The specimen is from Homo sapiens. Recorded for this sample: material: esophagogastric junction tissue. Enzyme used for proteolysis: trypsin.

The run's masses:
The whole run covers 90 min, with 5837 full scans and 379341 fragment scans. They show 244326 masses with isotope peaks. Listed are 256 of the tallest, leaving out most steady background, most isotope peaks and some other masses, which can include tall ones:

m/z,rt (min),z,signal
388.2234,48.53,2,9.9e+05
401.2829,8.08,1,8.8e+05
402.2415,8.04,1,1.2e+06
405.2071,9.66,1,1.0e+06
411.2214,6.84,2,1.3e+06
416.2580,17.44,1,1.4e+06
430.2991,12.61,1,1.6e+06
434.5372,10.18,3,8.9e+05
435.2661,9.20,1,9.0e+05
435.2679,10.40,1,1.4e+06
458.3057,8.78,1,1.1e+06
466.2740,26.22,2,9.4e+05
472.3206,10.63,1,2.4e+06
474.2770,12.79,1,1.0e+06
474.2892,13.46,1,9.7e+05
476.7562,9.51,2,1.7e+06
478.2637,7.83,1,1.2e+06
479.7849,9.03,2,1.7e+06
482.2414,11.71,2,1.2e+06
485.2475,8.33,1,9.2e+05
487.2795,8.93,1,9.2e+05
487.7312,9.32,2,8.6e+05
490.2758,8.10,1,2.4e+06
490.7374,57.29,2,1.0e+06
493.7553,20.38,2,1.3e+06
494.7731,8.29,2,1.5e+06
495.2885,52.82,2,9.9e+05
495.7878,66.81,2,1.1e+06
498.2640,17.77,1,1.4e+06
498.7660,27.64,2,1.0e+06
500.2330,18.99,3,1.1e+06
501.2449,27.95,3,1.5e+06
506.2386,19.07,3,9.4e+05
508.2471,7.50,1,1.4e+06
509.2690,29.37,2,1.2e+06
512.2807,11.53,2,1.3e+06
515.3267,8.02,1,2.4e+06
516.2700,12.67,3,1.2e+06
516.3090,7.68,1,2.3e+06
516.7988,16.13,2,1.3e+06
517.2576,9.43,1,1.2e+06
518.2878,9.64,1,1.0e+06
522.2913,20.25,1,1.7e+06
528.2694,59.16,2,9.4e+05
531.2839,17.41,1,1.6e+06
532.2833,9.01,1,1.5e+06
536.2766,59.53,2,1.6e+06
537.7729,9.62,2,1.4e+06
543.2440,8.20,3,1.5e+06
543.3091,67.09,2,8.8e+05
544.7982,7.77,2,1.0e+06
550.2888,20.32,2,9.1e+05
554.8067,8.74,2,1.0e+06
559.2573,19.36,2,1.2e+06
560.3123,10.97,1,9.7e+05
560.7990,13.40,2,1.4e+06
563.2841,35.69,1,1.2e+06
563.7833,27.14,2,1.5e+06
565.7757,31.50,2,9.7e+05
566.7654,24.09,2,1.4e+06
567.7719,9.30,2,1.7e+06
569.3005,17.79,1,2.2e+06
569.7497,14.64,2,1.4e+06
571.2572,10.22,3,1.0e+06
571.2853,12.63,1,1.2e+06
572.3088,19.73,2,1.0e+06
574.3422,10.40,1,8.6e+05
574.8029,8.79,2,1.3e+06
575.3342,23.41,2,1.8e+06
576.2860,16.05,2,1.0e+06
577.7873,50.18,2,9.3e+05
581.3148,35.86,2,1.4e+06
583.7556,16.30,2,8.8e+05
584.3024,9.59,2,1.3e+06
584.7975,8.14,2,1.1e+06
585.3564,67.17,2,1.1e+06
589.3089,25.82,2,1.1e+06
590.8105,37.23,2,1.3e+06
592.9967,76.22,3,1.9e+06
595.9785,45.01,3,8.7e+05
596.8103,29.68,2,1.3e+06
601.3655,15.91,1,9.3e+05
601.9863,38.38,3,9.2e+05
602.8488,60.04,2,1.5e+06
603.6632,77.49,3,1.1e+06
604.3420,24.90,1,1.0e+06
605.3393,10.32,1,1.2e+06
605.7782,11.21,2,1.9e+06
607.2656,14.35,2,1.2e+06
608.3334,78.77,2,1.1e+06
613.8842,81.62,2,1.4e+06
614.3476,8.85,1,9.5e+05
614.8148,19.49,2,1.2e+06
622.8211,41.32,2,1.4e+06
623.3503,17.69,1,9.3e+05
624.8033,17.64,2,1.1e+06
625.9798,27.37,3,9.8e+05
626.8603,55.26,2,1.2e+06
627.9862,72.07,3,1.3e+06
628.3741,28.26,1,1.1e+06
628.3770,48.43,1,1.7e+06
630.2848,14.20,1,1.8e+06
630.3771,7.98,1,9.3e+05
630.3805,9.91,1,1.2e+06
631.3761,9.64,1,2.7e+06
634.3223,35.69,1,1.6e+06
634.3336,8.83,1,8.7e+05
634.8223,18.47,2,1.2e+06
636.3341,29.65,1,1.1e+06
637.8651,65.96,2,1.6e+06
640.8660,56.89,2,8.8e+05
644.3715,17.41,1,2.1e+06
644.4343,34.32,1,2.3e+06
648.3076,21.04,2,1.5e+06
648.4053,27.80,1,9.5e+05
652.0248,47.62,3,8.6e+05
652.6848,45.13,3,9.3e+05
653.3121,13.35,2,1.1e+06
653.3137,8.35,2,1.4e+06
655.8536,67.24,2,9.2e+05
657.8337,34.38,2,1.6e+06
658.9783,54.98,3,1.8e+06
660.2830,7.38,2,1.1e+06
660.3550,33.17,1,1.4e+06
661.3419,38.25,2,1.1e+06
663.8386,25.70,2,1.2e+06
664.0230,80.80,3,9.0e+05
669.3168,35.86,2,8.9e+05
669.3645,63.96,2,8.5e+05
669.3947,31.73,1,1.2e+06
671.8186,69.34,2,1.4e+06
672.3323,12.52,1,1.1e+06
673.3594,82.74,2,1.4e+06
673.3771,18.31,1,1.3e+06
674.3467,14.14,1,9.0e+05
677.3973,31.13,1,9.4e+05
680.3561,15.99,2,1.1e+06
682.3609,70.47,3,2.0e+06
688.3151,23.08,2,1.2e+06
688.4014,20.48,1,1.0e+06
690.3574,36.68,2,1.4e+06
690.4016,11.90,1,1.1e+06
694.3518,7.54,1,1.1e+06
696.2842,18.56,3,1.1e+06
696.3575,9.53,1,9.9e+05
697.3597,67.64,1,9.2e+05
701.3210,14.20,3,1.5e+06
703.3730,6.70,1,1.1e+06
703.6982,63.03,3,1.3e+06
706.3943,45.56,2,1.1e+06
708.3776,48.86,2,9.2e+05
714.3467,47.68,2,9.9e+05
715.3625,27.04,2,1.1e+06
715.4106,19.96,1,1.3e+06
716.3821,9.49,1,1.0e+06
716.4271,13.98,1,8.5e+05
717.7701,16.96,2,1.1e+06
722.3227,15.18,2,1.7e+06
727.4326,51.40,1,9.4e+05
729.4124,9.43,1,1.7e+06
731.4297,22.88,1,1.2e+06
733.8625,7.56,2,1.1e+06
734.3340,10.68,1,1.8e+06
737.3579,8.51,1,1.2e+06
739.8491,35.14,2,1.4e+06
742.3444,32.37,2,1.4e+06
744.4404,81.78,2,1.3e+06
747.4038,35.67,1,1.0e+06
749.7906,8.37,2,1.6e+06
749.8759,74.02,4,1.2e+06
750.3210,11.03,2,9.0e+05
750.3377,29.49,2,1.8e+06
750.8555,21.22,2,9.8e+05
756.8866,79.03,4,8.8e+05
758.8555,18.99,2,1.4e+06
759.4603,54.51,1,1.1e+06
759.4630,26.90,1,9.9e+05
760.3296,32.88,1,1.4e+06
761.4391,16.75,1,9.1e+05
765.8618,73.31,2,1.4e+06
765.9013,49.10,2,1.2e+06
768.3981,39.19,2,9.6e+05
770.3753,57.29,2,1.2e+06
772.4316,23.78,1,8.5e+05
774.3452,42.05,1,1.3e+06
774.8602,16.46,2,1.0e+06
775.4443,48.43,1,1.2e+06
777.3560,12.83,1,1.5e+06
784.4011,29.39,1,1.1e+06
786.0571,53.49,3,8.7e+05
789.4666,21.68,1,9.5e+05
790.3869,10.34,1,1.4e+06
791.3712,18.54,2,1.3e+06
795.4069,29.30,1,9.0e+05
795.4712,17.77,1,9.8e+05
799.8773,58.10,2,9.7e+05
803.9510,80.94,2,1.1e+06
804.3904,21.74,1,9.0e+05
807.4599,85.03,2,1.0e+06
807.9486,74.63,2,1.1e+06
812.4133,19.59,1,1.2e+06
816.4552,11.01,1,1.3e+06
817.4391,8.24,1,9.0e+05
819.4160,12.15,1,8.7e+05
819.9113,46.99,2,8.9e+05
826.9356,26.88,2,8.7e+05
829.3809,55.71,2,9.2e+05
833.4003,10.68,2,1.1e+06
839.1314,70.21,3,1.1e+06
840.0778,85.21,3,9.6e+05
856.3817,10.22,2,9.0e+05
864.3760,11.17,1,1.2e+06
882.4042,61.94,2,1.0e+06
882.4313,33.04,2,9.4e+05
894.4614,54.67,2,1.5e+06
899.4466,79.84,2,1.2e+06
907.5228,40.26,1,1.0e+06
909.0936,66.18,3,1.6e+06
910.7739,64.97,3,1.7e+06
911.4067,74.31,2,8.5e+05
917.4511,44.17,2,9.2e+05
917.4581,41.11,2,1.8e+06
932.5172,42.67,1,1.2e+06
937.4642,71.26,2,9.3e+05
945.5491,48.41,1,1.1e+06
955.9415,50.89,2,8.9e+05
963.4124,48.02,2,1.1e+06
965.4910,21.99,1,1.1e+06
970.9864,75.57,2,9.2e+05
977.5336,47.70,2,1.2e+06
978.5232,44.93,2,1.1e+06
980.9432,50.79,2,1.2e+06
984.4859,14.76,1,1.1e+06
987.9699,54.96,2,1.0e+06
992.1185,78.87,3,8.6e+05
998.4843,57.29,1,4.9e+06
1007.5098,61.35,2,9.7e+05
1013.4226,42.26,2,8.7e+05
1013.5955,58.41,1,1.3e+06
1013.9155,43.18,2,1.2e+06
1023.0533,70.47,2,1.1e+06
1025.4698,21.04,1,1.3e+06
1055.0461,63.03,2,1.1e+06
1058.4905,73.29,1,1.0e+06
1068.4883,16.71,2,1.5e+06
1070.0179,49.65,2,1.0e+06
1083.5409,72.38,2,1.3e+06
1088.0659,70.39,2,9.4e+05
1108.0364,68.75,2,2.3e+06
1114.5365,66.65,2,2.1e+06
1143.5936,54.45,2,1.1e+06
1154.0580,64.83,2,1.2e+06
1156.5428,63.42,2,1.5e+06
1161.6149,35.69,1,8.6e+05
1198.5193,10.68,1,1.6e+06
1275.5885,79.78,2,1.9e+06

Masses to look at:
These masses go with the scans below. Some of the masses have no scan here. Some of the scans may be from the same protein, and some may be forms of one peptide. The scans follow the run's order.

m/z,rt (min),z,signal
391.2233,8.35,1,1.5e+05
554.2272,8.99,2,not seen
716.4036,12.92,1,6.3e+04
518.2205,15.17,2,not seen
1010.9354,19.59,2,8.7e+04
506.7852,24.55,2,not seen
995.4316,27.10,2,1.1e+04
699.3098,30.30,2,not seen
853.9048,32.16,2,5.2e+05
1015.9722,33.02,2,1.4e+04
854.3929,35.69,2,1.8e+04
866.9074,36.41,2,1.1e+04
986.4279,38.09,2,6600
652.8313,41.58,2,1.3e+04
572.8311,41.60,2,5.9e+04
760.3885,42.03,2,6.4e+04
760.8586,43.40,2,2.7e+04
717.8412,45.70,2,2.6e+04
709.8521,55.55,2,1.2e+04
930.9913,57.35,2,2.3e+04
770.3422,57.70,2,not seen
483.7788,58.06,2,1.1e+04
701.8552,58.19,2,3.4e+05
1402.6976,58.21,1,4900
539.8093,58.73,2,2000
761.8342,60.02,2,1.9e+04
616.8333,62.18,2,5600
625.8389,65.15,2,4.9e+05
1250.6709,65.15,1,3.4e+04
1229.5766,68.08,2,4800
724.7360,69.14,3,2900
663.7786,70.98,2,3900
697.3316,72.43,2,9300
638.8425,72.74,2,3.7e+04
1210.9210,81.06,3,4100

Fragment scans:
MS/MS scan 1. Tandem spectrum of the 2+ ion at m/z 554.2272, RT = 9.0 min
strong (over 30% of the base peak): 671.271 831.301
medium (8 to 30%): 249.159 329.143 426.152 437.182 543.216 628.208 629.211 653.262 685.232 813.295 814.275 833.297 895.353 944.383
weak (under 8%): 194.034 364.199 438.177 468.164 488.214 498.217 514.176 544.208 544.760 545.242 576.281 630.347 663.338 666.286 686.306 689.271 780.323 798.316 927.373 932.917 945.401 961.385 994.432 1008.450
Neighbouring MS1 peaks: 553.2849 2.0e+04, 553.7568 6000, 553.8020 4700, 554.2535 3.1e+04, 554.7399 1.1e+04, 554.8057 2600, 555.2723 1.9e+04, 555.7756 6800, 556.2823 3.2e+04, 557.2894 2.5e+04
Sequence: YLC[+57.0215]GAHSDGQ (prob. 99%)
Labelled peaks: {"y5+": 543.216, "y7+": 671.271, "y8+": 831.301, "y9+": 944.383, "b3+": 437.182, "b9+": 961.385, "y7-H2O+": 653.262, "y8-H2O+": 813.295, "y8-NH3+": 814.275, "y9-NH3+": 927.373, "a2+": 249.159, "internal C[+57.0215]GAH": 426.152}

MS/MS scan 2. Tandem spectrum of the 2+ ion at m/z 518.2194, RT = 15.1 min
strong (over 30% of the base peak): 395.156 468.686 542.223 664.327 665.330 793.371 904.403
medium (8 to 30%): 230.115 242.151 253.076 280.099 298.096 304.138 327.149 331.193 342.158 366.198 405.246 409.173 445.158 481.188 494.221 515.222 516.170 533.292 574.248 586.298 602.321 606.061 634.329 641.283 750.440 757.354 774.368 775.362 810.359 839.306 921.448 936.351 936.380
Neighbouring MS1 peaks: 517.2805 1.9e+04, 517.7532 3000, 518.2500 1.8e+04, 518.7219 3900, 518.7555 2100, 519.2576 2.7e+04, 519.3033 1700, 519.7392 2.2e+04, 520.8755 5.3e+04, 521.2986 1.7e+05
Sequence: VPC[+57.0215]HFPC[+47.9847]K (prob. 85%)
Labelled peaks: {"y3+": 395.156, "y4+": 542.223, "y6+": 839.306, "y7+": 936.380, "y7++": 468.686, "b4+": 494.221, "b5+": 641.283}

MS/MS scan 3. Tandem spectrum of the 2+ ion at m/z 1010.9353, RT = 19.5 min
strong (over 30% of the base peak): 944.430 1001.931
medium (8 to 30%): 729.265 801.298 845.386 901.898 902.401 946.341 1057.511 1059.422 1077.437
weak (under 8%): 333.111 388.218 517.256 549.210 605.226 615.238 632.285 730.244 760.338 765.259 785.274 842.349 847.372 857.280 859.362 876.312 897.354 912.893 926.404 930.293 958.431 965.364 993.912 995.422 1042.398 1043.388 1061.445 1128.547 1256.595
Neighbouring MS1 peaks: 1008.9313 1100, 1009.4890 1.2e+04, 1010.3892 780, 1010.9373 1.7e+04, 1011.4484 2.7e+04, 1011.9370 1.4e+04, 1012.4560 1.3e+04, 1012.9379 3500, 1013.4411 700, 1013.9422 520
Sequence: W[+31.9898]NNTGC[+57.0215]QALPSQDEGPSK (prob. 90%)
Labelled peaks: {"y4+": 388.218, "y5+": 517.256, "y6+": 632.285, "y7+": 760.338, "y8+": 847.372, "y9+": 944.430, "y10+": 1057.511, "y11+": 1128.547, "y12+": 1256.595, "y17++": 901.898, "b5+": 605.226, "b6+": 765.259, "b9+": 1077.437, "y9-H2O+": 926.404, "b8-H2O+": 946.341, "b9-H2O+": 1059.422, "prec-H2O++": 1001.931, "y17++ isotope": 902.401}

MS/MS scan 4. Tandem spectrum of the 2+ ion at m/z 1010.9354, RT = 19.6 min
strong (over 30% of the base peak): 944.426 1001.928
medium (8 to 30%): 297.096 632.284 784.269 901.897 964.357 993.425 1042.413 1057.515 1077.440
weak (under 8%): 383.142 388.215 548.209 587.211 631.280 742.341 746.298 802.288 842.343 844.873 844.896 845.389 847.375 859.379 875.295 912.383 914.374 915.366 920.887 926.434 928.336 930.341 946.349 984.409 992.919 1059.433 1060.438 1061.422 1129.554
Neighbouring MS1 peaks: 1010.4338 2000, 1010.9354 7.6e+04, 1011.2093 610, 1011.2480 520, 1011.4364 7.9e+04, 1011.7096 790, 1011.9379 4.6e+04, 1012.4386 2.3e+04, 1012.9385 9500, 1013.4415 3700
Sequence: W[+31.9898]NNTGC[+57.0215]QALPSQDEGPSK (prob. 40%)
Labelled peaks: {"y4+": 388.215, "y6+": 632.284, "y8+": 847.375, "y9+": 944.426, "y10+": 1057.515, "y16++": 844.873, "y17++": 901.897, "b4+": 548.209, "b8+": 964.357, "b9+": 1077.440, "y7-H2O+": 742.341, "y9-H2O+": 926.434, "b5-H2O+": 587.211, "b7-H2O+": 875.295, "b8-H2O+": 946.349, "b9-H2O+": 1059.433, "prec-H2O++": 1001.928}

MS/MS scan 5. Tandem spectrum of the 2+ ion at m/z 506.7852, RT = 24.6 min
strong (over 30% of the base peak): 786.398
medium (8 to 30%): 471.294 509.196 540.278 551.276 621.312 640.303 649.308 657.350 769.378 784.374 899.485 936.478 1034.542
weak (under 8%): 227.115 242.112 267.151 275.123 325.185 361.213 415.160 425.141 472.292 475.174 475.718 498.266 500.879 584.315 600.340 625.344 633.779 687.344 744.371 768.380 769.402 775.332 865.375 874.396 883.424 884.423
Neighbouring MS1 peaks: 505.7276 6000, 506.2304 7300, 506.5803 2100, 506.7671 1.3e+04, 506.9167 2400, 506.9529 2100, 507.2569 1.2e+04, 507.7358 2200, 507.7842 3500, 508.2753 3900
Sequence: IIEGEPNLK (prob. 99%)
Labelled peaks: {"y4+": 471.294, "y5+": 600.340, "y6+": 657.350, "y7+": 786.398, "y8+": 899.485, "y7-H2O+": 768.380, "y7-NH3+": 769.378, "b6-H2O+": 621.312, "prec-NH3++": 498.266}

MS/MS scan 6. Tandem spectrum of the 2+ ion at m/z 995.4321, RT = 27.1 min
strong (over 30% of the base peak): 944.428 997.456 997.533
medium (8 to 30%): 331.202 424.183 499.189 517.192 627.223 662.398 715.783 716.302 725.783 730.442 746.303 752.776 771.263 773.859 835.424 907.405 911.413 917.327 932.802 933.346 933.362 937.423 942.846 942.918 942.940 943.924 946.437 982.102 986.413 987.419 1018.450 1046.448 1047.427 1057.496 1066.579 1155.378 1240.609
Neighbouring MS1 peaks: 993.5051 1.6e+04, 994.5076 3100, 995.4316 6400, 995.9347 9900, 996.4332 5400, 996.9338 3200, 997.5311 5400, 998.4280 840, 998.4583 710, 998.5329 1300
Sequence: WN[+0.9840]NTGC[+57.0215]QALPSQDEGPSK (prob. 30%); else WNN[+0.9840]TGC[+57.0215]QALPSQDEGPSK (prob. 25%)
Labelled peaks, taking the likeliest candidate: {"y3+": 331.202, "y9+": 944.428, "y10+": 1057.496, "b8+": 933.346, "b9+": 1046.448, "b4-H2O+": 499.189, "prec-H2O++": 986.413}

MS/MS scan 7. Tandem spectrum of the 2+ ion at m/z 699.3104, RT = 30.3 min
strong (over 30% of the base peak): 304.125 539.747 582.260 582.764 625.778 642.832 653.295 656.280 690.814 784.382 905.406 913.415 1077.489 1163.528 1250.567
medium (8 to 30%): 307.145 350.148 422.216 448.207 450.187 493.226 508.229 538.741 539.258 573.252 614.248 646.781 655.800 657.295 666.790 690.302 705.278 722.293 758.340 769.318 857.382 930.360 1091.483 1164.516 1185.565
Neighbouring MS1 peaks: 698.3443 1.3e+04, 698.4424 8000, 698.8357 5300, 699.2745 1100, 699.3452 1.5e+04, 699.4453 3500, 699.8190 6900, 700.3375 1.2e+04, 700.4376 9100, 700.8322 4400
Sequence: FSSYEKYWC[+57.0215]K (prob. 99%)
Labelled peaks: {"y2+": 307.145, "y3+": 493.226, "y4+": 656.280, "y5+": 784.382, "y6+": 913.415, "y7++": 538.741, "y8+": 1163.528, "y8++": 582.260, "y9+": 1250.567, "y9++": 625.778, "b5+": 614.248, "b7+": 905.406, "b8+": 1091.483, "y6-H2O++": 448.207, "y8-H2O++": 573.252, "b3-H2O+": 304.125, "prec-H2O++": 690.302, "internal YW": 350.148}

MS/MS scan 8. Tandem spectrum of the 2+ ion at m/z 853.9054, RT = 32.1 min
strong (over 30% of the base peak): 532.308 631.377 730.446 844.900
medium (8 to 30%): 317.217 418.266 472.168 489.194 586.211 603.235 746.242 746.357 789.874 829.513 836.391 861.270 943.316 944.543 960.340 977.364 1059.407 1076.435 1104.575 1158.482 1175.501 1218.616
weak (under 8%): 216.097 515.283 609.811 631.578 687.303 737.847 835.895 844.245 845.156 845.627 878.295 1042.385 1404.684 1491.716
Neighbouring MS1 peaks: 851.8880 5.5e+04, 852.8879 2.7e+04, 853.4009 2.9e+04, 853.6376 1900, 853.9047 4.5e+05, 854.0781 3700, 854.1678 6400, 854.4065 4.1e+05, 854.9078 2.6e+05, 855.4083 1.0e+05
Sequence: QSSGENC[+57.0215]DVVVNTLGK (prob. 99%)
Labelled peaks: {"y3+": 317.217, "y4+": 418.266, "y5+": 532.308, "y6+": 631.377, "y7+": 730.446, "y8+": 829.513, "y9+": 944.543, "y10+": 1104.575, "y11+": 1218.616, "y11++": 609.811, "y13+": 1404.684, "y14+": 1491.716, "y14++": 746.357, "y15++": 789.874, "b2+": 216.097, "b5+": 489.194, "b6+": 603.235, "b8+": 878.295, "b9+": 977.364, "b10+": 1076.435, "b11+": 1175.501, "y5-NH3+": 515.283, "y14-NH3++": 737.847, "b5-NH3+": 472.168, "b6-NH3+": 586.211, "b7-NH3+": 746.242, "b8-NH3+": 861.270, "b9-NH3+": 960.340, "b10-NH3+": 1059.407, "b11-NH3+": 1158.482, "prec-H2O++": 844.900}

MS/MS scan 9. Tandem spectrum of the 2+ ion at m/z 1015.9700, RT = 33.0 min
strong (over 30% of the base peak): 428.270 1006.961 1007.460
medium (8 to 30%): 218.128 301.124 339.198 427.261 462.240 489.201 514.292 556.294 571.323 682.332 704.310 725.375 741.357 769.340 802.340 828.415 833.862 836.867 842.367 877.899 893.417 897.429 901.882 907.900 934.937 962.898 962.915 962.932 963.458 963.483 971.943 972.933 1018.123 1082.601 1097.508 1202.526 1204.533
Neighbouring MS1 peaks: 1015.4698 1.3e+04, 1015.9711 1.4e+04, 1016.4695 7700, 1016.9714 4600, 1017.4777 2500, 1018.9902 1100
Sequence: YLC[+57.0215]GAHSDGQLQEGSPIQA (prob. 60%)
Labelled peaks: {"y17++": 877.899, "b11+": 1202.526, "b15++": 802.340, "b16-NH3++": 842.367, "b18-NH3++": 962.932, "prec-H2O++": 1006.961, "prec-NH3++": 1007.460}

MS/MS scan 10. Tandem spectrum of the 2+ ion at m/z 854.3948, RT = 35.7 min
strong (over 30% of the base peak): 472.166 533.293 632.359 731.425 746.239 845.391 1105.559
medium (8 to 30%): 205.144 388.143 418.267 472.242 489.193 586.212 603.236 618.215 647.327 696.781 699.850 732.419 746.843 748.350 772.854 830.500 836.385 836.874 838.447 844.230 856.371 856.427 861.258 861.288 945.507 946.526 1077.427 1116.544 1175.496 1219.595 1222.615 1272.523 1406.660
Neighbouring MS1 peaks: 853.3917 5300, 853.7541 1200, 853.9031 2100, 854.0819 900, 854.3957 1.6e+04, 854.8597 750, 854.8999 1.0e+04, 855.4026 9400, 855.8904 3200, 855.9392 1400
Compared with scan 8, the neutral mass is about 0.98 Da heavier. Recurring here: that scan's b5+, b6+, b11+ and y4+. Shifted by that mass: scan 8's y5+ to 533.293, y6+ to 632.359, y7+ to 731.425, y8+ to 830.500, y9+ to 945.507.
Sequence: QSSGENC[+57.0215]DVVVN[+0.9840]TLGK (prob. 98%)
Labelled peaks: {"y4+": 418.267, "y5+": 533.293, "y6+": 632.359, "y7+": 731.425, "y8+": 830.500, "y9+": 945.507, "y10+": 1105.559, "y11+": 1219.595, "y14++": 746.843, "b5+": 489.193, "b6+": 603.236, "b11+": 1175.496, "b5-NH3+": 472.166, "b6-NH3+": 586.212, "b7-NH3+": 746.239, "b8-NH3+": 861.258, "b12-H2O+": 1272.523, "prec-H2O++": 845.391, "internal SGEN": 388.143}

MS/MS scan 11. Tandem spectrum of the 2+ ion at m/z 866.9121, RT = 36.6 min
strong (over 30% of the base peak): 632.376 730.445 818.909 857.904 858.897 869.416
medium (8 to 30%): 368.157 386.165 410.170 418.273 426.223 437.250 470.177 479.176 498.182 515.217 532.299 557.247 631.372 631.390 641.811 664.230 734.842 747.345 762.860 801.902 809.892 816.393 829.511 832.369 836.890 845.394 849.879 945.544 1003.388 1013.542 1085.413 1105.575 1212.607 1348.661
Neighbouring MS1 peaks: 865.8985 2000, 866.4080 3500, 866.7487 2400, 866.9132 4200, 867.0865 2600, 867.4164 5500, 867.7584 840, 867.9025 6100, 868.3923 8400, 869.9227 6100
Sequence: [+26.0157]-QSSGENC[+57.0215]DVVVNTLGK (prob. 40%)
Labelled peaks: {"y4+": 418.273, "y5+": 532.299, "y6+": 631.372, "y7+": 730.445, "y8+": 829.511, "b4+": 386.165, "b5+": 515.217, "b9+": 1003.388, "b4-H2O+": 368.157, "b5-NH3+": 498.182, "b10-NH3+": 1085.413, "prec-H2O++": 857.904}

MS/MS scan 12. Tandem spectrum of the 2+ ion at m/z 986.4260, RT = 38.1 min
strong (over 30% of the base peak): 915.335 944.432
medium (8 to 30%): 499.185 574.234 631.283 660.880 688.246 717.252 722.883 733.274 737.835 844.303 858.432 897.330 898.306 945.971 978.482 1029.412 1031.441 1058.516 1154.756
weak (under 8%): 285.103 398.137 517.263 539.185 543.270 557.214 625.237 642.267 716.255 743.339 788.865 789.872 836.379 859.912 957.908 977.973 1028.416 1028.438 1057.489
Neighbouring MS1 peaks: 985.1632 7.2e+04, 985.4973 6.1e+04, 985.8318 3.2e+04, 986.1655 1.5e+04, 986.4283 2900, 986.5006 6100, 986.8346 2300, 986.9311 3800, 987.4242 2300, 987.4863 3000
Sequence: WNNTGC[+57.0215]Q[-17.0265]ALPSQDEGPSK (prob. 15%); else WNN[-17.0265]TGC[+57.0215]QALPSQDEGPSK (prob. 10%); else WN[-17.0265]NTGC[+57.0215]QALPSQDEGPSK (prob. 10%)
Labelled peaks, taking the likeliest candidate: {"y5+": 517.263, "y9+": 944.432, "y16++": 836.379, "b6+": 733.274, "b7+": 844.303, "b8+": 915.335, "b9+": 1028.416, "b4-NH3+": 499.185, "b6-NH3+": 716.255, "b8-H2O+": 897.330, "b8-NH3+": 898.306}

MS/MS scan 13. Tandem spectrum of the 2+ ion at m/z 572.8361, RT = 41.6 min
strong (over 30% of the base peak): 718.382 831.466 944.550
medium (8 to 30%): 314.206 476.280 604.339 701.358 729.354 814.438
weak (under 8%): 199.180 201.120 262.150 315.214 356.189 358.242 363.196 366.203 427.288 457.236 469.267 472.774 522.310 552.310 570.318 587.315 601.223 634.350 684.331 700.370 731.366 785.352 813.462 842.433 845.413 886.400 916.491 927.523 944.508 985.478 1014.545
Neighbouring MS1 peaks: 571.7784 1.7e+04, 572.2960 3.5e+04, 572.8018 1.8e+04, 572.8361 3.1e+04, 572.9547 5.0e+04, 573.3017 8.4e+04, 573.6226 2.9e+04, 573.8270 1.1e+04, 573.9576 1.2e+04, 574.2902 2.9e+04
Sequence: TVILNQLTSR (prob. 99%)
Labelled peaks: {"y2+": 262.150, "y3+": 363.196, "y4+": 476.280, "y5+": 604.339, "y6+": 718.382, "y7+": 831.466, "y8+": 944.550, "y8++": 472.774, "y9++": 522.310, "b2+": 201.120, "b3+": 314.206, "b4+": 427.288, "y5-NH3+": 587.315, "y6-H2O+": 700.370, "y6-NH3+": 701.358, "y7-H2O+": 813.462, "y7-NH3+": 814.438, "y8-NH3+": 927.523, "internal LNQ": 356.189, "internal NQLT": 457.236}

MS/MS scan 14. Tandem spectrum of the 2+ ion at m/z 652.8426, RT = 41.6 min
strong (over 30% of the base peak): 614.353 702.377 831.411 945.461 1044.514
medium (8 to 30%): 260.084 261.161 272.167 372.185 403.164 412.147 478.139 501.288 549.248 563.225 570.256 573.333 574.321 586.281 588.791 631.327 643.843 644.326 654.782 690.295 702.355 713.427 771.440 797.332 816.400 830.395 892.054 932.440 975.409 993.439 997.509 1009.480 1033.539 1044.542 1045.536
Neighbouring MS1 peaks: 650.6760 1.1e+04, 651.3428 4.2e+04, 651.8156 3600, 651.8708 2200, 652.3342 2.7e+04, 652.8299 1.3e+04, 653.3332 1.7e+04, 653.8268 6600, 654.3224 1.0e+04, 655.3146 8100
Sequence: LFVNEESTIPR (prob. 99%)
Labelled peaks: {"y2+": 272.167, "y5+": 573.333, "y6+": 702.377, "y7+": 831.411, "y8+": 945.461, "y9+": 1044.542, "b2+": 261.161, "b9+": 1033.539, "b5-NH3+": 586.281, "prec-H2O++": 643.843, "prec-NH3++": 644.326}

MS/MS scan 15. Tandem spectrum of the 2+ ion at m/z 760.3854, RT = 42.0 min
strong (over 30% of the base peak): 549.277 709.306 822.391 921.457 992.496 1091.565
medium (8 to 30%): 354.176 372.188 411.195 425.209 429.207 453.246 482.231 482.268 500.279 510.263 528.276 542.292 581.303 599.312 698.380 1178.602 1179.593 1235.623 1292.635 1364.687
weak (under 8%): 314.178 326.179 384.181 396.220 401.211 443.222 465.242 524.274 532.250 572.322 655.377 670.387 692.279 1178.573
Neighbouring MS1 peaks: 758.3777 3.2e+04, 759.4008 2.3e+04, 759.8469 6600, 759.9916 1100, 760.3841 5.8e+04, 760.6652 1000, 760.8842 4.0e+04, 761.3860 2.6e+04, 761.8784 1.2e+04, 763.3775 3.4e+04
Sequence: GVAGGSVAVLC[+57.0215]PYNR (prob. 99%)
Labelled peaks: {"y4+": 549.277, "y5+": 709.306, "y6+": 822.391, "y7+": 921.457, "y8+": 992.496, "y9+": 1091.565, "y10+": 1178.602, "y11+": 1235.623, "y12+": 1292.635, "b6+": 429.207, "b7+": 528.276, "b8+": 599.312, "b9+": 698.380, "y4-NH3+": 532.250, "y5-NH3+": 692.279, "b6-H2O+": 411.195, "b7-H2O+": 510.263, "b8-H2O+": 581.303, "a6+": 401.211, "a7+": 500.279, "a9+": 670.387}

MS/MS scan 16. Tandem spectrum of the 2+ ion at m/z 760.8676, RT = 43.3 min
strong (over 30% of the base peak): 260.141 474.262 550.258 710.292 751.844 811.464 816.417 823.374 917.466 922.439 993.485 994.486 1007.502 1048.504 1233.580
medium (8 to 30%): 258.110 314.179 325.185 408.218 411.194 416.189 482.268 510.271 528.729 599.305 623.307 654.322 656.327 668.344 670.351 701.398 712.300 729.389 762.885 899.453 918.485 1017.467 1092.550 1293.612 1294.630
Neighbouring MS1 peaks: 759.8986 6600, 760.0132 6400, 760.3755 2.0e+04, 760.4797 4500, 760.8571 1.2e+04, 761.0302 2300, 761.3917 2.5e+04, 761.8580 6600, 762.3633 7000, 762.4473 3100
Compared with scan 15, this peptide measures about 0.96 Da heavier. Shared peaks include scan 15's b8+. Moved by the same mass: scan 15's y6+ to 823.374, y7+ to 922.439, y9+ to 1092.550, y12+ to 1293.612.
Sequence: GVAGGSVAVLC[+57.0215]PYN[+0.9840]R (prob. 95%)
Labelled peaks: {"y4+": 550.258, "y5+": 710.292, "y6+": 823.374, "y7+": 922.439, "y8+": 993.485, "y9+": 1092.550, "y12+": 1293.612, "b8+": 599.305, "b10+": 811.464, "b6-H2O+": 411.194, "b7-H2O+": 510.271, "y8+ isotope": 994.486}

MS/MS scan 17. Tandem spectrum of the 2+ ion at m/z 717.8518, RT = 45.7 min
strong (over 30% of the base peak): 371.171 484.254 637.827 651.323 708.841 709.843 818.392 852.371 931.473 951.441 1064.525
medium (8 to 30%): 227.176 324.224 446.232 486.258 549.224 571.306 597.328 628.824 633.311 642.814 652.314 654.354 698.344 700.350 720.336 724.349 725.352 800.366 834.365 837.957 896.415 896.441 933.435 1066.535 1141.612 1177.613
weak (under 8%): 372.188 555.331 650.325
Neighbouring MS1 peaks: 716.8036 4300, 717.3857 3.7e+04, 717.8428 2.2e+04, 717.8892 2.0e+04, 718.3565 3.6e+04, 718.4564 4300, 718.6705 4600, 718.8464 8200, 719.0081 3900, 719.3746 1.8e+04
Sequence: C[+57.0215]PLLVDSEGW[+31.9898]VK (prob. 85%)
Labelled peaks: {"y5+": 650.325, "y7+": 852.371, "y8+": 951.441, "y9+": 1064.525, "y10+": 1177.613, "y11++": 637.827, "b3+": 371.171, "b4+": 484.254, "b6+": 698.344, "y7-H2O+": 834.365, "y8-H2O+": 933.435, "y11-H2O++": 628.824, "b8-H2O+": 896.415, "prec-H2O++": 708.841, "internal LL": 227.176, "internal PLL": 324.224}

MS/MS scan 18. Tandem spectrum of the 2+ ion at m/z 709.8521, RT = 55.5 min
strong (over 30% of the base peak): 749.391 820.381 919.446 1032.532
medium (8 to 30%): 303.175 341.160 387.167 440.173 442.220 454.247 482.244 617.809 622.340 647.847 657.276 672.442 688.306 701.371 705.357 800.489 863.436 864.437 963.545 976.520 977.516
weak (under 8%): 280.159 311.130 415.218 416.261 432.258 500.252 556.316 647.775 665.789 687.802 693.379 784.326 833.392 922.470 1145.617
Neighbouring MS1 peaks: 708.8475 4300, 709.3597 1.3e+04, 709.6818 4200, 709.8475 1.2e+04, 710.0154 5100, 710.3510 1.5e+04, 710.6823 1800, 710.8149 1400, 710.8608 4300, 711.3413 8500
Sequence: C[+57.0215]P[+15.9949]LLVDSEGWVK (prob. 90%)
Labelled peaks: {"y3+": 432.258, "y6+": 705.357, "y7+": 820.381, "y8+": 919.446, "y9+": 1032.532, "y10+": 1145.617, "b3+": 387.167, "b4+": 500.252, "b4-H2O+": 482.244, "internal LVDS": 415.218}

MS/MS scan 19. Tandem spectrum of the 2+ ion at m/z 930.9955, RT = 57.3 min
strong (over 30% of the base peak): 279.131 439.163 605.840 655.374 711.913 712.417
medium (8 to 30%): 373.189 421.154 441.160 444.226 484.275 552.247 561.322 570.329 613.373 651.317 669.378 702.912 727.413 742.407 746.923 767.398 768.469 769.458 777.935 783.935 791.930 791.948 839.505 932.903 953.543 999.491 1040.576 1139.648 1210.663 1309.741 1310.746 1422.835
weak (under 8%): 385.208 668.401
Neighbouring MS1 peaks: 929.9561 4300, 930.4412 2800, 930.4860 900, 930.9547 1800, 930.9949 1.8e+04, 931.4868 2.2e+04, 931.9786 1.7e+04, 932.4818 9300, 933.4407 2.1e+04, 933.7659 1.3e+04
Sequence: SPTVVKGVAGGSVAVLC[+57.0215]PY (prob. 99%)
Labelled peaks: {"y2+": 279.131, "y3+": 439.163, "y4+": 552.247, "y5+": 651.317, "b4+": 385.208, "b5+": 484.275, "b8+": 768.469, "b9+": 839.505, "b11+": 953.543, "b12+": 1040.576, "b13+": 1139.648, "b13++": 570.329, "b14+": 1210.663, "b14++": 605.840, "b15+": 1309.741, "b15++": 655.374, "b16+": 1422.835, "b16++": 711.913, "b17++": 791.930, "y3-H2O+": 421.154, "b13-H2O++": 561.322, "b16-H2O++": 702.912, "internal VLC[+57.0215]": 373.189, "internal AVLC[+57.0215]": 444.226, "b16++ isotope": 712.417, "b15+ isotope": 1310.746}

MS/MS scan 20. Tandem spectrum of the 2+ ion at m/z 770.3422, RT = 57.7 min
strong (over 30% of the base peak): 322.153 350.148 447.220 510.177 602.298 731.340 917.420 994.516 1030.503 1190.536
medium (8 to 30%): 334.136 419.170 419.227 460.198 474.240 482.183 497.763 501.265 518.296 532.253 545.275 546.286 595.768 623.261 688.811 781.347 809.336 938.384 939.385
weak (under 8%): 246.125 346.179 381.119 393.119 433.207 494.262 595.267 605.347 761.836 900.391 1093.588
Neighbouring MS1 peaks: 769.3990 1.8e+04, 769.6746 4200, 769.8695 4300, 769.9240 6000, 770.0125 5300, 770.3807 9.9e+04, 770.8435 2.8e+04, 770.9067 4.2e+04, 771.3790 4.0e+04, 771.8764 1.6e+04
Sequence: YWC[+57.0215]LWEGAQNGR (prob. 99%)
Labelled peaks: {"y3+": 346.179, "y4+": 474.240, "y5+": 545.275, "y6+": 602.298, "y7+": 731.340, "y8+": 917.420, "y9+": 1030.503, "y10+": 1190.536, "y10++": 595.768, "y11++": 688.811, "b2+": 350.148, "b3+": 510.177, "b4+": 623.261, "b5+": 809.336, "b6+": 938.384, "y8-NH3+": 900.391, "a2+": 322.153, "a3+": 482.183, "a4+": 595.267, "a5+": 781.347, "prec-NH3++": 761.836, "internal WC[+57.0215]L": 460.198, "b6+ isotope": 939.385}
Likely also present: AFDLVPPEAVPEQK, charge 2, m/z 770.40; its peaks: b3+ 334.136, b4+ 447.220, y4+ 501.265, b5+ 546.286, y9+ 994.516, y10+ 1093.588

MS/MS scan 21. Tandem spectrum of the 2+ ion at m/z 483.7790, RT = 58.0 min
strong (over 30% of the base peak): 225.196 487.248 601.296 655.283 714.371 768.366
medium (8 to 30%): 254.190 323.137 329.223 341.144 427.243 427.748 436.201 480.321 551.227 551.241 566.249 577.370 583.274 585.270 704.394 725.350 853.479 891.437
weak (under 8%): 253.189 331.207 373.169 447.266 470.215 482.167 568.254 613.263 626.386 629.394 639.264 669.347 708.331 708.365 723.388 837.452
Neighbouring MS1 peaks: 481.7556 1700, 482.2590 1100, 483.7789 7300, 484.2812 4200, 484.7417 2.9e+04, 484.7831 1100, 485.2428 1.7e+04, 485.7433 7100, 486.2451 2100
Sequence: unassigned

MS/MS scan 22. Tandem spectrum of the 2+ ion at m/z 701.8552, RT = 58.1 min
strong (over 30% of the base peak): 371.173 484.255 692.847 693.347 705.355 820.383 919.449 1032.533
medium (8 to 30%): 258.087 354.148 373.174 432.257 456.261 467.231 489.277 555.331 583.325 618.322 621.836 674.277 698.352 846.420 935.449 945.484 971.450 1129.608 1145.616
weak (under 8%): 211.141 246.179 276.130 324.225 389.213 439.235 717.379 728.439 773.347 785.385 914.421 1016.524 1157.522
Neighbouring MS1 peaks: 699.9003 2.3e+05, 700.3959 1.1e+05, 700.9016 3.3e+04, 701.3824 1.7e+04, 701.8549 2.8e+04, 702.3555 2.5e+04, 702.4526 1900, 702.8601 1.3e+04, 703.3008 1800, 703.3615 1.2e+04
Against scan 18, this peptide measures about 15.99 Da lighter. Shared peaks include that scan's y3+, y6+, y7+, y8+, y9+ and y10+. Moved by the same mass: scan 18's b3+ to 371.173, b4+ to 484.255.
Sequence: C[+57.0215]PLLVDSEGWVK (prob. 99%)
Labelled peaks: {"y2+": 246.179, "y3+": 432.257, "y4+": 489.277, "y5+": 618.322, "y6+": 705.355, "y7+": 820.383, "y8+": 919.449, "y9+": 1032.533, "y10+": 1145.616, "y11++": 621.836, "b2+": 258.087, "b3+": 371.173, "b4+": 484.255, "b5+": 583.325, "b6+": 698.352, "b7+": 785.385, "b8+": 914.421, "b9+": 971.450, "b10+": 1157.522, "a4+": 456.261, "a5+": 555.331, "prec-H2O++": 692.847, "prec-NH3++": 693.347, "internal PL": 211.141, "internal PLL": 324.225}

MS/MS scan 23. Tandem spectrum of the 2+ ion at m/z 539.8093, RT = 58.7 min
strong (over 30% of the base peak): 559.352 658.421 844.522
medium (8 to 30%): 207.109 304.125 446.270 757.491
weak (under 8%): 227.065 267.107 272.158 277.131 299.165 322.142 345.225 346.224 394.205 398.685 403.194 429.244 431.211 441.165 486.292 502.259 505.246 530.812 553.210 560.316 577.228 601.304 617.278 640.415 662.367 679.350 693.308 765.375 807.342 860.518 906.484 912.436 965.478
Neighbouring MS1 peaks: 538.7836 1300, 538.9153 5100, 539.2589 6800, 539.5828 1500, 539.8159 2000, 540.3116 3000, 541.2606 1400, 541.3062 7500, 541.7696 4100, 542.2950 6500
Sequence: SFSVVITGLR (prob. 99%)
Labelled peaks: {"y3+": 345.225, "y4+": 446.270, "y5+": 559.352, "y6+": 658.421, "y7+": 757.491, "y8+": 844.522, "b3+": 322.142, "y4-NH3+": 429.244, "y6-H2O+": 640.415, "b3-H2O+": 304.125, "b4-H2O+": 403.194, "b5-H2O+": 502.259, "a2+": 207.109, "prec-H2O++": 530.812, "internal ITG": 272.158}

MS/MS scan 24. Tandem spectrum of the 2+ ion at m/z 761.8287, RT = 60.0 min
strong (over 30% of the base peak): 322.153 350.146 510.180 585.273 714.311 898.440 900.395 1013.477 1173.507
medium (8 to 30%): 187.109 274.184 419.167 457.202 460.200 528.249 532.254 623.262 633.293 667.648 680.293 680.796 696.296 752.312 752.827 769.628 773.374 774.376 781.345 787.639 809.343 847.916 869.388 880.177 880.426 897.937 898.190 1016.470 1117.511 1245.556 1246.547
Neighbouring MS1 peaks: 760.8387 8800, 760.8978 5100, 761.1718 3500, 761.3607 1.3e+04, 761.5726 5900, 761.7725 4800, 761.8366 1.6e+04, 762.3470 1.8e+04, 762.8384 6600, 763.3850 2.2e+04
Sequence: YWC[+57.0215]LWEGAQN[-17.0265]GR (prob. 45%); else YWC[+57.0215]LWEGAQ[-17.0265]NGR (prob. 25%)
Labelled peaks, taking the likeliest candidate: {"y5+": 528.249, "y6+": 585.273, "y7+": 714.311, "y8+": 900.395, "y9+": 1013.477, "y10+": 1173.507, "y11++": 680.293, "b2+": 350.146, "b3+": 510.180, "b4+": 623.262, "b5+": 809.343, "y7-H2O+": 696.296, "a2+": 322.153, "a5+": 781.345, "prec-H2O++": 752.827, "internal WC[+57.0215]L": 460.200, "y11++ isotope": 680.796}

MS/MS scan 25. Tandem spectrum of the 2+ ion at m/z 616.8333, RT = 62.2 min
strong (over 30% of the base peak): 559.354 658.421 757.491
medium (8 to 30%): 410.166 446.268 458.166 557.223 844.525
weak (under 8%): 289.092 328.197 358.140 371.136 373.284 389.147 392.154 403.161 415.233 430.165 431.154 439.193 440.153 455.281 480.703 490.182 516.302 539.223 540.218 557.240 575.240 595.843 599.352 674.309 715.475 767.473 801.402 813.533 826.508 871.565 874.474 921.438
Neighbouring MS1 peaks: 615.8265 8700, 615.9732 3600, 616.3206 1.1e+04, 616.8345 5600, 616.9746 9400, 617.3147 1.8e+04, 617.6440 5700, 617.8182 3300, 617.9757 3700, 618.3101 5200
Sequence: D[-18.0106]GSFSVVITGLR (prob. 20%); else DGS[-18.0106]FSVVITGLR (prob. 15%)
Labelled peaks, taking the likeliest candidate: {"y4+": 446.268, "y5+": 559.354, "y6+": 658.421, "y7+": 757.491, "y8+": 844.525, "b4+": 389.147, "b6+": 575.240, "b7+": 674.309, "y3-NH3+": 328.197, "y8-H2O+": 826.508, "b4-H2O+": 371.136, "b5-H2O+": 458.166, "b6-H2O+": 557.240}

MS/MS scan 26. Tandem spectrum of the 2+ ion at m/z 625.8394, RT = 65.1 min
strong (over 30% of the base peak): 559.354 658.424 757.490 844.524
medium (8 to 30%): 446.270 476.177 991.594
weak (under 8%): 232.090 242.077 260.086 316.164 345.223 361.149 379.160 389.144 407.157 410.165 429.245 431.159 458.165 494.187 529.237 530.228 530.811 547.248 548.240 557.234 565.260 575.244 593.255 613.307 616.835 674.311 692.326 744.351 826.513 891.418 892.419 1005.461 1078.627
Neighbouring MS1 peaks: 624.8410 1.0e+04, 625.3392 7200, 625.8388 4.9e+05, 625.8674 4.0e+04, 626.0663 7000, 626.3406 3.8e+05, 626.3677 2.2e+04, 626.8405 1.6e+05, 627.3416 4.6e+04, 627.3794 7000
Relative to scan 23, this peptide measures about 172.06 Da heavier. Shared peaks include that scan's y3+, y4+, y5+, y6+, y7+ and y8+.
Sequence: DGSFSVVITGLR (prob. 99%)
Labelled peaks: {"y3+": 345.223, "y4+": 446.270, "y5+": 559.354, "y6+": 658.424, "y7+": 757.490, "y8+": 844.524, "y9+": 991.594, "y10+": 1078.627, "b3+": 260.086, "b4+": 407.157, "b5+": 494.187, "b6+": 593.255, "b7+": 692.326, "y4-NH3+": 429.245, "y8-H2O+": 826.513, "y10-H2O++": 530.811, "b3-H2O+": 242.077, "b4-H2O+": 389.144, "b5-H2O+": 476.177, "b6-H2O+": 575.244, "b7-H2O+": 674.311, "a3+": 232.090, "a4+": 379.160, "a6+": 565.260, "prec-H2O++": 616.835}
Likely also present: LMNFMYFQR, charge 2, m/z 625.29; its peaks: y4+ 613.307, y5+ 744.351, y6+ 891.418, y7+ 1005.461

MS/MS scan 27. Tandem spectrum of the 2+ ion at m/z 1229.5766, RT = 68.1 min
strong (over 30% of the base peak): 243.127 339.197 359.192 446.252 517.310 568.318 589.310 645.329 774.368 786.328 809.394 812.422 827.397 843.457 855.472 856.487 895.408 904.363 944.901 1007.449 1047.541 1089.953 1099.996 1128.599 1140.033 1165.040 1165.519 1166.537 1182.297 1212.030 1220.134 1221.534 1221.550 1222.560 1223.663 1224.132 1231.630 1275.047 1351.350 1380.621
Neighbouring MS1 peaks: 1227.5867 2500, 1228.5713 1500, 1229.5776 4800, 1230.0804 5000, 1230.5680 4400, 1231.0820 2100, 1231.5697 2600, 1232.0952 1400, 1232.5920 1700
Sequence: YLC[+57.0215]GAHSDGQLQEGSPIQAWQL (prob. 55%)
Labelled peaks: {"y5+": 645.329, "y7+": 855.472, "b8+": 904.363, "b20++": 1099.996}

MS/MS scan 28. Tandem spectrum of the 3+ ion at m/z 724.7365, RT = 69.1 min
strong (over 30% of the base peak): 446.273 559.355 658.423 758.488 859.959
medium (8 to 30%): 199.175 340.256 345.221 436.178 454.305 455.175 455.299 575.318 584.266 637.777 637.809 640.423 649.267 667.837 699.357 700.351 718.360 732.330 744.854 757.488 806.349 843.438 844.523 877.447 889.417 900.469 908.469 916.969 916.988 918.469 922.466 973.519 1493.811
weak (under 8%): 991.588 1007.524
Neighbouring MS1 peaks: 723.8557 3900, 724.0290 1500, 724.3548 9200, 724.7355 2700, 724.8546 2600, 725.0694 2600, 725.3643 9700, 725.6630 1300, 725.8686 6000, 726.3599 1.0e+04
Relative to scan 26, this peptide measures about 921.52 Da heavier. The peaks in common include that scan's y3+, y4+, y5+, y6+, y7+, y8+ and y9+.
Sequence: ILLNPQDKDGSFSVVITGLR (prob. 99%)
Labelled peaks: {"y3+": 345.221, "y4+": 446.273, "y5+": 559.355, "y6+": 658.423, "y7+": 757.488, "y8+": 844.523, "y9+": 991.588, "y14+": 1493.811, "y16++": 859.959, "y17++": 916.988, "y18++": 973.519, "b3+": 340.256, "b4+": 454.305, "y6-H2O+": 640.423, "y17-NH3++": 908.469, "b13-H2O++": 699.357, "internal PQDKD": 584.266}

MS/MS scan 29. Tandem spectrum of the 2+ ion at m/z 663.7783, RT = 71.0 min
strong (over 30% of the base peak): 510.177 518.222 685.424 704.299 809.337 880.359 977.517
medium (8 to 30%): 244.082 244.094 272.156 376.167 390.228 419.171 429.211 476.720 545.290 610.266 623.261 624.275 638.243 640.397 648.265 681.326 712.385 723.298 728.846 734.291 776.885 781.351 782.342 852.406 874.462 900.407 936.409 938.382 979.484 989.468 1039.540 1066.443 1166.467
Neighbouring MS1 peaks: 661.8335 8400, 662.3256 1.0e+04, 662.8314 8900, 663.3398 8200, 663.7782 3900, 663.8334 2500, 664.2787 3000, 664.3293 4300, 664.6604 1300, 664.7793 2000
Relative to scan 20, the neutral mass is about 213.13 Da lighter. The peaks in common include that scan's b3+, b4+, b5+ and b6+. Moved by the same mass: that scan's y7+ to 518.222 (y5+ here), y8+ to 704.299 (y6+ here).
Sequence: YWC[+57.0215]LWEGAQN (prob. 99%)
Labelled peaks: {"y5+": 518.222, "y6+": 704.299, "b3+": 510.177, "b4+": 623.261, "b5+": 809.337, "b6+": 938.382, "b8+": 1066.443, "y2-NH3+": 244.094, "a5+": 781.351, "internal LWE": 429.211}

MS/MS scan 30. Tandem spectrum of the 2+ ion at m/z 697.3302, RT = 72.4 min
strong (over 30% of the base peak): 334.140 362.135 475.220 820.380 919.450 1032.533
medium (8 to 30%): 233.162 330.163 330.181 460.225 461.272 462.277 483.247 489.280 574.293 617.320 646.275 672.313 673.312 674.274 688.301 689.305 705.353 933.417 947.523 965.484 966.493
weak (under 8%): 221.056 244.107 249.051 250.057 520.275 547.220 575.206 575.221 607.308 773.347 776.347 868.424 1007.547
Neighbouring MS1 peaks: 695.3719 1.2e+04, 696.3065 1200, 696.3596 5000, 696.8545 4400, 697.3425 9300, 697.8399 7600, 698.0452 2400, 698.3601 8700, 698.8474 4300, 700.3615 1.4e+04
Relative to scan 22, this peptide measures about 9.05 Da lighter. The peaks in common include scan 22's y4+, y6+, y7+, y8+ and y9+. Moved by the same mass: that scan's b6+ to 689.305, b7+ to 776.347.
Sequence: C[+47.9847]PLLVDSEGWVK (prob. 85%)
Labelled peaks: {"y4+": 489.280, "y6+": 705.353, "y7+": 820.380, "y8+": 919.450, "y8++": 460.225, "y9+": 1032.533, "b2+": 249.051, "b3+": 362.135, "b4+": 475.220, "b5+": 574.293, "b6+": 689.305, "b7+": 776.347, "a2+": 221.056, "a3+": 334.140, "internal GW": 244.107}

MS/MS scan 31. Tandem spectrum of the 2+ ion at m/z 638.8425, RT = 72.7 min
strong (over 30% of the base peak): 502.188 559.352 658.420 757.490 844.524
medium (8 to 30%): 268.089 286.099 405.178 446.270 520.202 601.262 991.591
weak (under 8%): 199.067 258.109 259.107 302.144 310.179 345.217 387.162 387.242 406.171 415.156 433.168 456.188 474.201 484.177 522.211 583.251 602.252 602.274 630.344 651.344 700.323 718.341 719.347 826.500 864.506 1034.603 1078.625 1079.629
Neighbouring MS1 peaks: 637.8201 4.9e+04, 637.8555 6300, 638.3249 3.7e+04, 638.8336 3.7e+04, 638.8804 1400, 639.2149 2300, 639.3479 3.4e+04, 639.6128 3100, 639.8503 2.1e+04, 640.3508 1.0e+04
Against scan 26, the neutral mass is about 26.01 Da heavier. Shared peaks include scan 26's y4+, y5+, y6+, y7+, y8+, y9+ and y10+. Moved by the same mass: scan 26's b3+ to 286.099, b4+ to 433.168, b5+ to 520.202, b7+ to 718.341.
Sequence: [+26.0157]-DGSFSVVITGLR (prob. 85%)
Labelled peaks: {"y4+": 446.270, "y5+": 559.352, "y6+": 658.420, "y7+": 757.490, "y8+": 844.524, "y9+": 991.591, "y10+": 1078.625, "b3+": 286.099, "b4+": 433.168, "b5+": 520.202, "b7+": 718.341, "y8-H2O+": 826.500, "b3-H2O+": 268.089, "b4-H2O+": 415.156, "b5-H2O+": 502.188, "b6-H2O+": 601.262, "b7-H2O+": 700.323, "a3+": 258.109, "a4+": 405.178, "prec-NH3++": 630.344}

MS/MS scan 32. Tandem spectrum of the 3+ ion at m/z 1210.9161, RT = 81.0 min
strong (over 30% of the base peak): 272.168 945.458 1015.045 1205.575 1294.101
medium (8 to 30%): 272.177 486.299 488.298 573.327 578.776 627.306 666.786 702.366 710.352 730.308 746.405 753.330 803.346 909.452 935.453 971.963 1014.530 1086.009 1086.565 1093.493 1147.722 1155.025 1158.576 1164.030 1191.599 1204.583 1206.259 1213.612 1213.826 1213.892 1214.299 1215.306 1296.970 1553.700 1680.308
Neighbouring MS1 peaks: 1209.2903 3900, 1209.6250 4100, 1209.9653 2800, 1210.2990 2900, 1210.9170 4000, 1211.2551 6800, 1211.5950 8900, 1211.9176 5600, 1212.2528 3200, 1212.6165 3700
Against scan 14, this peptide measures about 2326.06 Da heavier. Shared peaks include that scan's y2+, y5+, y6+ and y8+.
Sequence: YLC[+57.0215]GAHSDGQLQEGSPIQAWQLFVNEESTIPR (prob. 90%)
Labelled peaks: {"y2+": 272.168, "y4+": 486.299, "y5+": 573.327, "y6+": 702.366, "y8+": 945.458, "y10+": 1191.599, "y15++": 909.452, "y17++": 1014.530, "y19++": 1086.565, "b13++": 730.308, "b21++": 1164.030, "b23++": 1294.101, "b30++": 1680.308, "b21-H2O++": 1155.025}

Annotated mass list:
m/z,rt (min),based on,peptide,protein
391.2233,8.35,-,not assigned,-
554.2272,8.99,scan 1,YLC[+57.0215]GAHSDGQ,PIGR
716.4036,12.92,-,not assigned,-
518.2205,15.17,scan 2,VPC[+57.0215]HFPC[+47.9847]K,PIGR
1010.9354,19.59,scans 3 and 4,W[+31.9898]NNTGC[+57.0215]QALPSQDEGPSK,PIGR
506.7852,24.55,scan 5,IIEGEPNLK,PIGR
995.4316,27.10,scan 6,WN[+0.9840]NTGC[+57.0215]QALPSQDEGPSK (only a guess),"PIGR, if the peptide is right"
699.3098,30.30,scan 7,FSSYEKYWC[+57.0215]K,PIGR
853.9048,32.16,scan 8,QSSGENC[+57.0215]DVVVNTLGK,PIGR
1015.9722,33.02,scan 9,YLC[+57.0215]GAHSDGQLQEGSPIQA (uncertain),"PIGR, if the peptide is right"
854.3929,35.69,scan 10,QSSGENC[+57.0215]DVVVN[+0.9840]TLGK,PIGR
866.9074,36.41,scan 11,[+26.0157]-QSSGENC[+57.0215]DVVVNTLGK (only a guess),"PIGR, if the peptide is right"
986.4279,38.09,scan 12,WNNTGC[+57.0215]Q[-17.0265]ALPSQDEGPSK (only a guess),"PIGR, if the peptide is right"
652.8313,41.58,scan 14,LFVNEESTIPR,PIGR
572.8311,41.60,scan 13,TVILNQLTSR,PIGR
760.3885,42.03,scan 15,GVAGGSVAVLC[+57.0215]PYNR,PIGR
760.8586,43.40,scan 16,GVAGGSVAVLC[+57.0215]PYN[+0.9840]R,PIGR
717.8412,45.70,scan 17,C[+57.0215]PLLVDSEGW[+31.9898]VK,PIGR
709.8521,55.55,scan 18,C[+57.0215]P[+15.9949]LLVDSEGWVK,PIGR
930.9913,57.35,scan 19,SPTVVKGVAGGSVAVLC[+57.0215]PY,PIGR
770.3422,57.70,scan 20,YWC[+57.0215]LWEGAQNGR,PIGR
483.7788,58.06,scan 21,not assigned,-
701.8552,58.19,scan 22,C[+57.0215]PLLVDSEGWVK,PIGR
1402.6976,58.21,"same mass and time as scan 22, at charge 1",C[+57.0215]PLLVDSEGWVK,PIGR
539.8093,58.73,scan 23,SFSVVITGLR,PIGR
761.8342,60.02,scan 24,YWC[+57.0215]LWEGAQN[-17.0265]GR (only a guess),"PIGR, if the peptide is right"
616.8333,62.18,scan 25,D[-18.0106]GSFSVVITGLR (only a guess),"PIGR, if the peptide is right"
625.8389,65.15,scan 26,DGSFSVVITGLR,PIGR
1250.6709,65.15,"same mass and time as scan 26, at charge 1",DGSFSVVITGLR,PIGR
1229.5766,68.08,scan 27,YLC[+57.0215]GAHSDGQLQEGSPIQAWQL (uncertain),"PIGR, if the peptide is right"
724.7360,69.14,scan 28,ILLNPQDKDGSFSVVITGLR,PIGR
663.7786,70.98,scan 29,YWC[+57.0215]LWEGAQN,PIGR
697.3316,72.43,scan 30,C[+47.9847]PLLVDSEGWVK,PIGR
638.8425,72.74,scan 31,[+26.0157]-DGSFSVVITGLR,PIGR
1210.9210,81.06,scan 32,YLC[+57.0215]GAHSDGQLQEGSPIQAWQLFVNEESTIPR,PIGR

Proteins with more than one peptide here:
- Scans 1, 2, 3, 5, 7, 8, 10, 13, 14, 15, 16, 17, 18, 19, 20, 22, 23, 26, 28, 29, 30, 31 and 32: 17 peptides of Polymeric immunoglobulin receptor (PIGR, P01833). These scans cover residues 273-288, 297-316, 323-375, 383-406, 425-434, 457-465 and 480-515 of its 764 residues. Scans 4, 6, 9, 11, 12, 24, 25 and 27 may belong here too.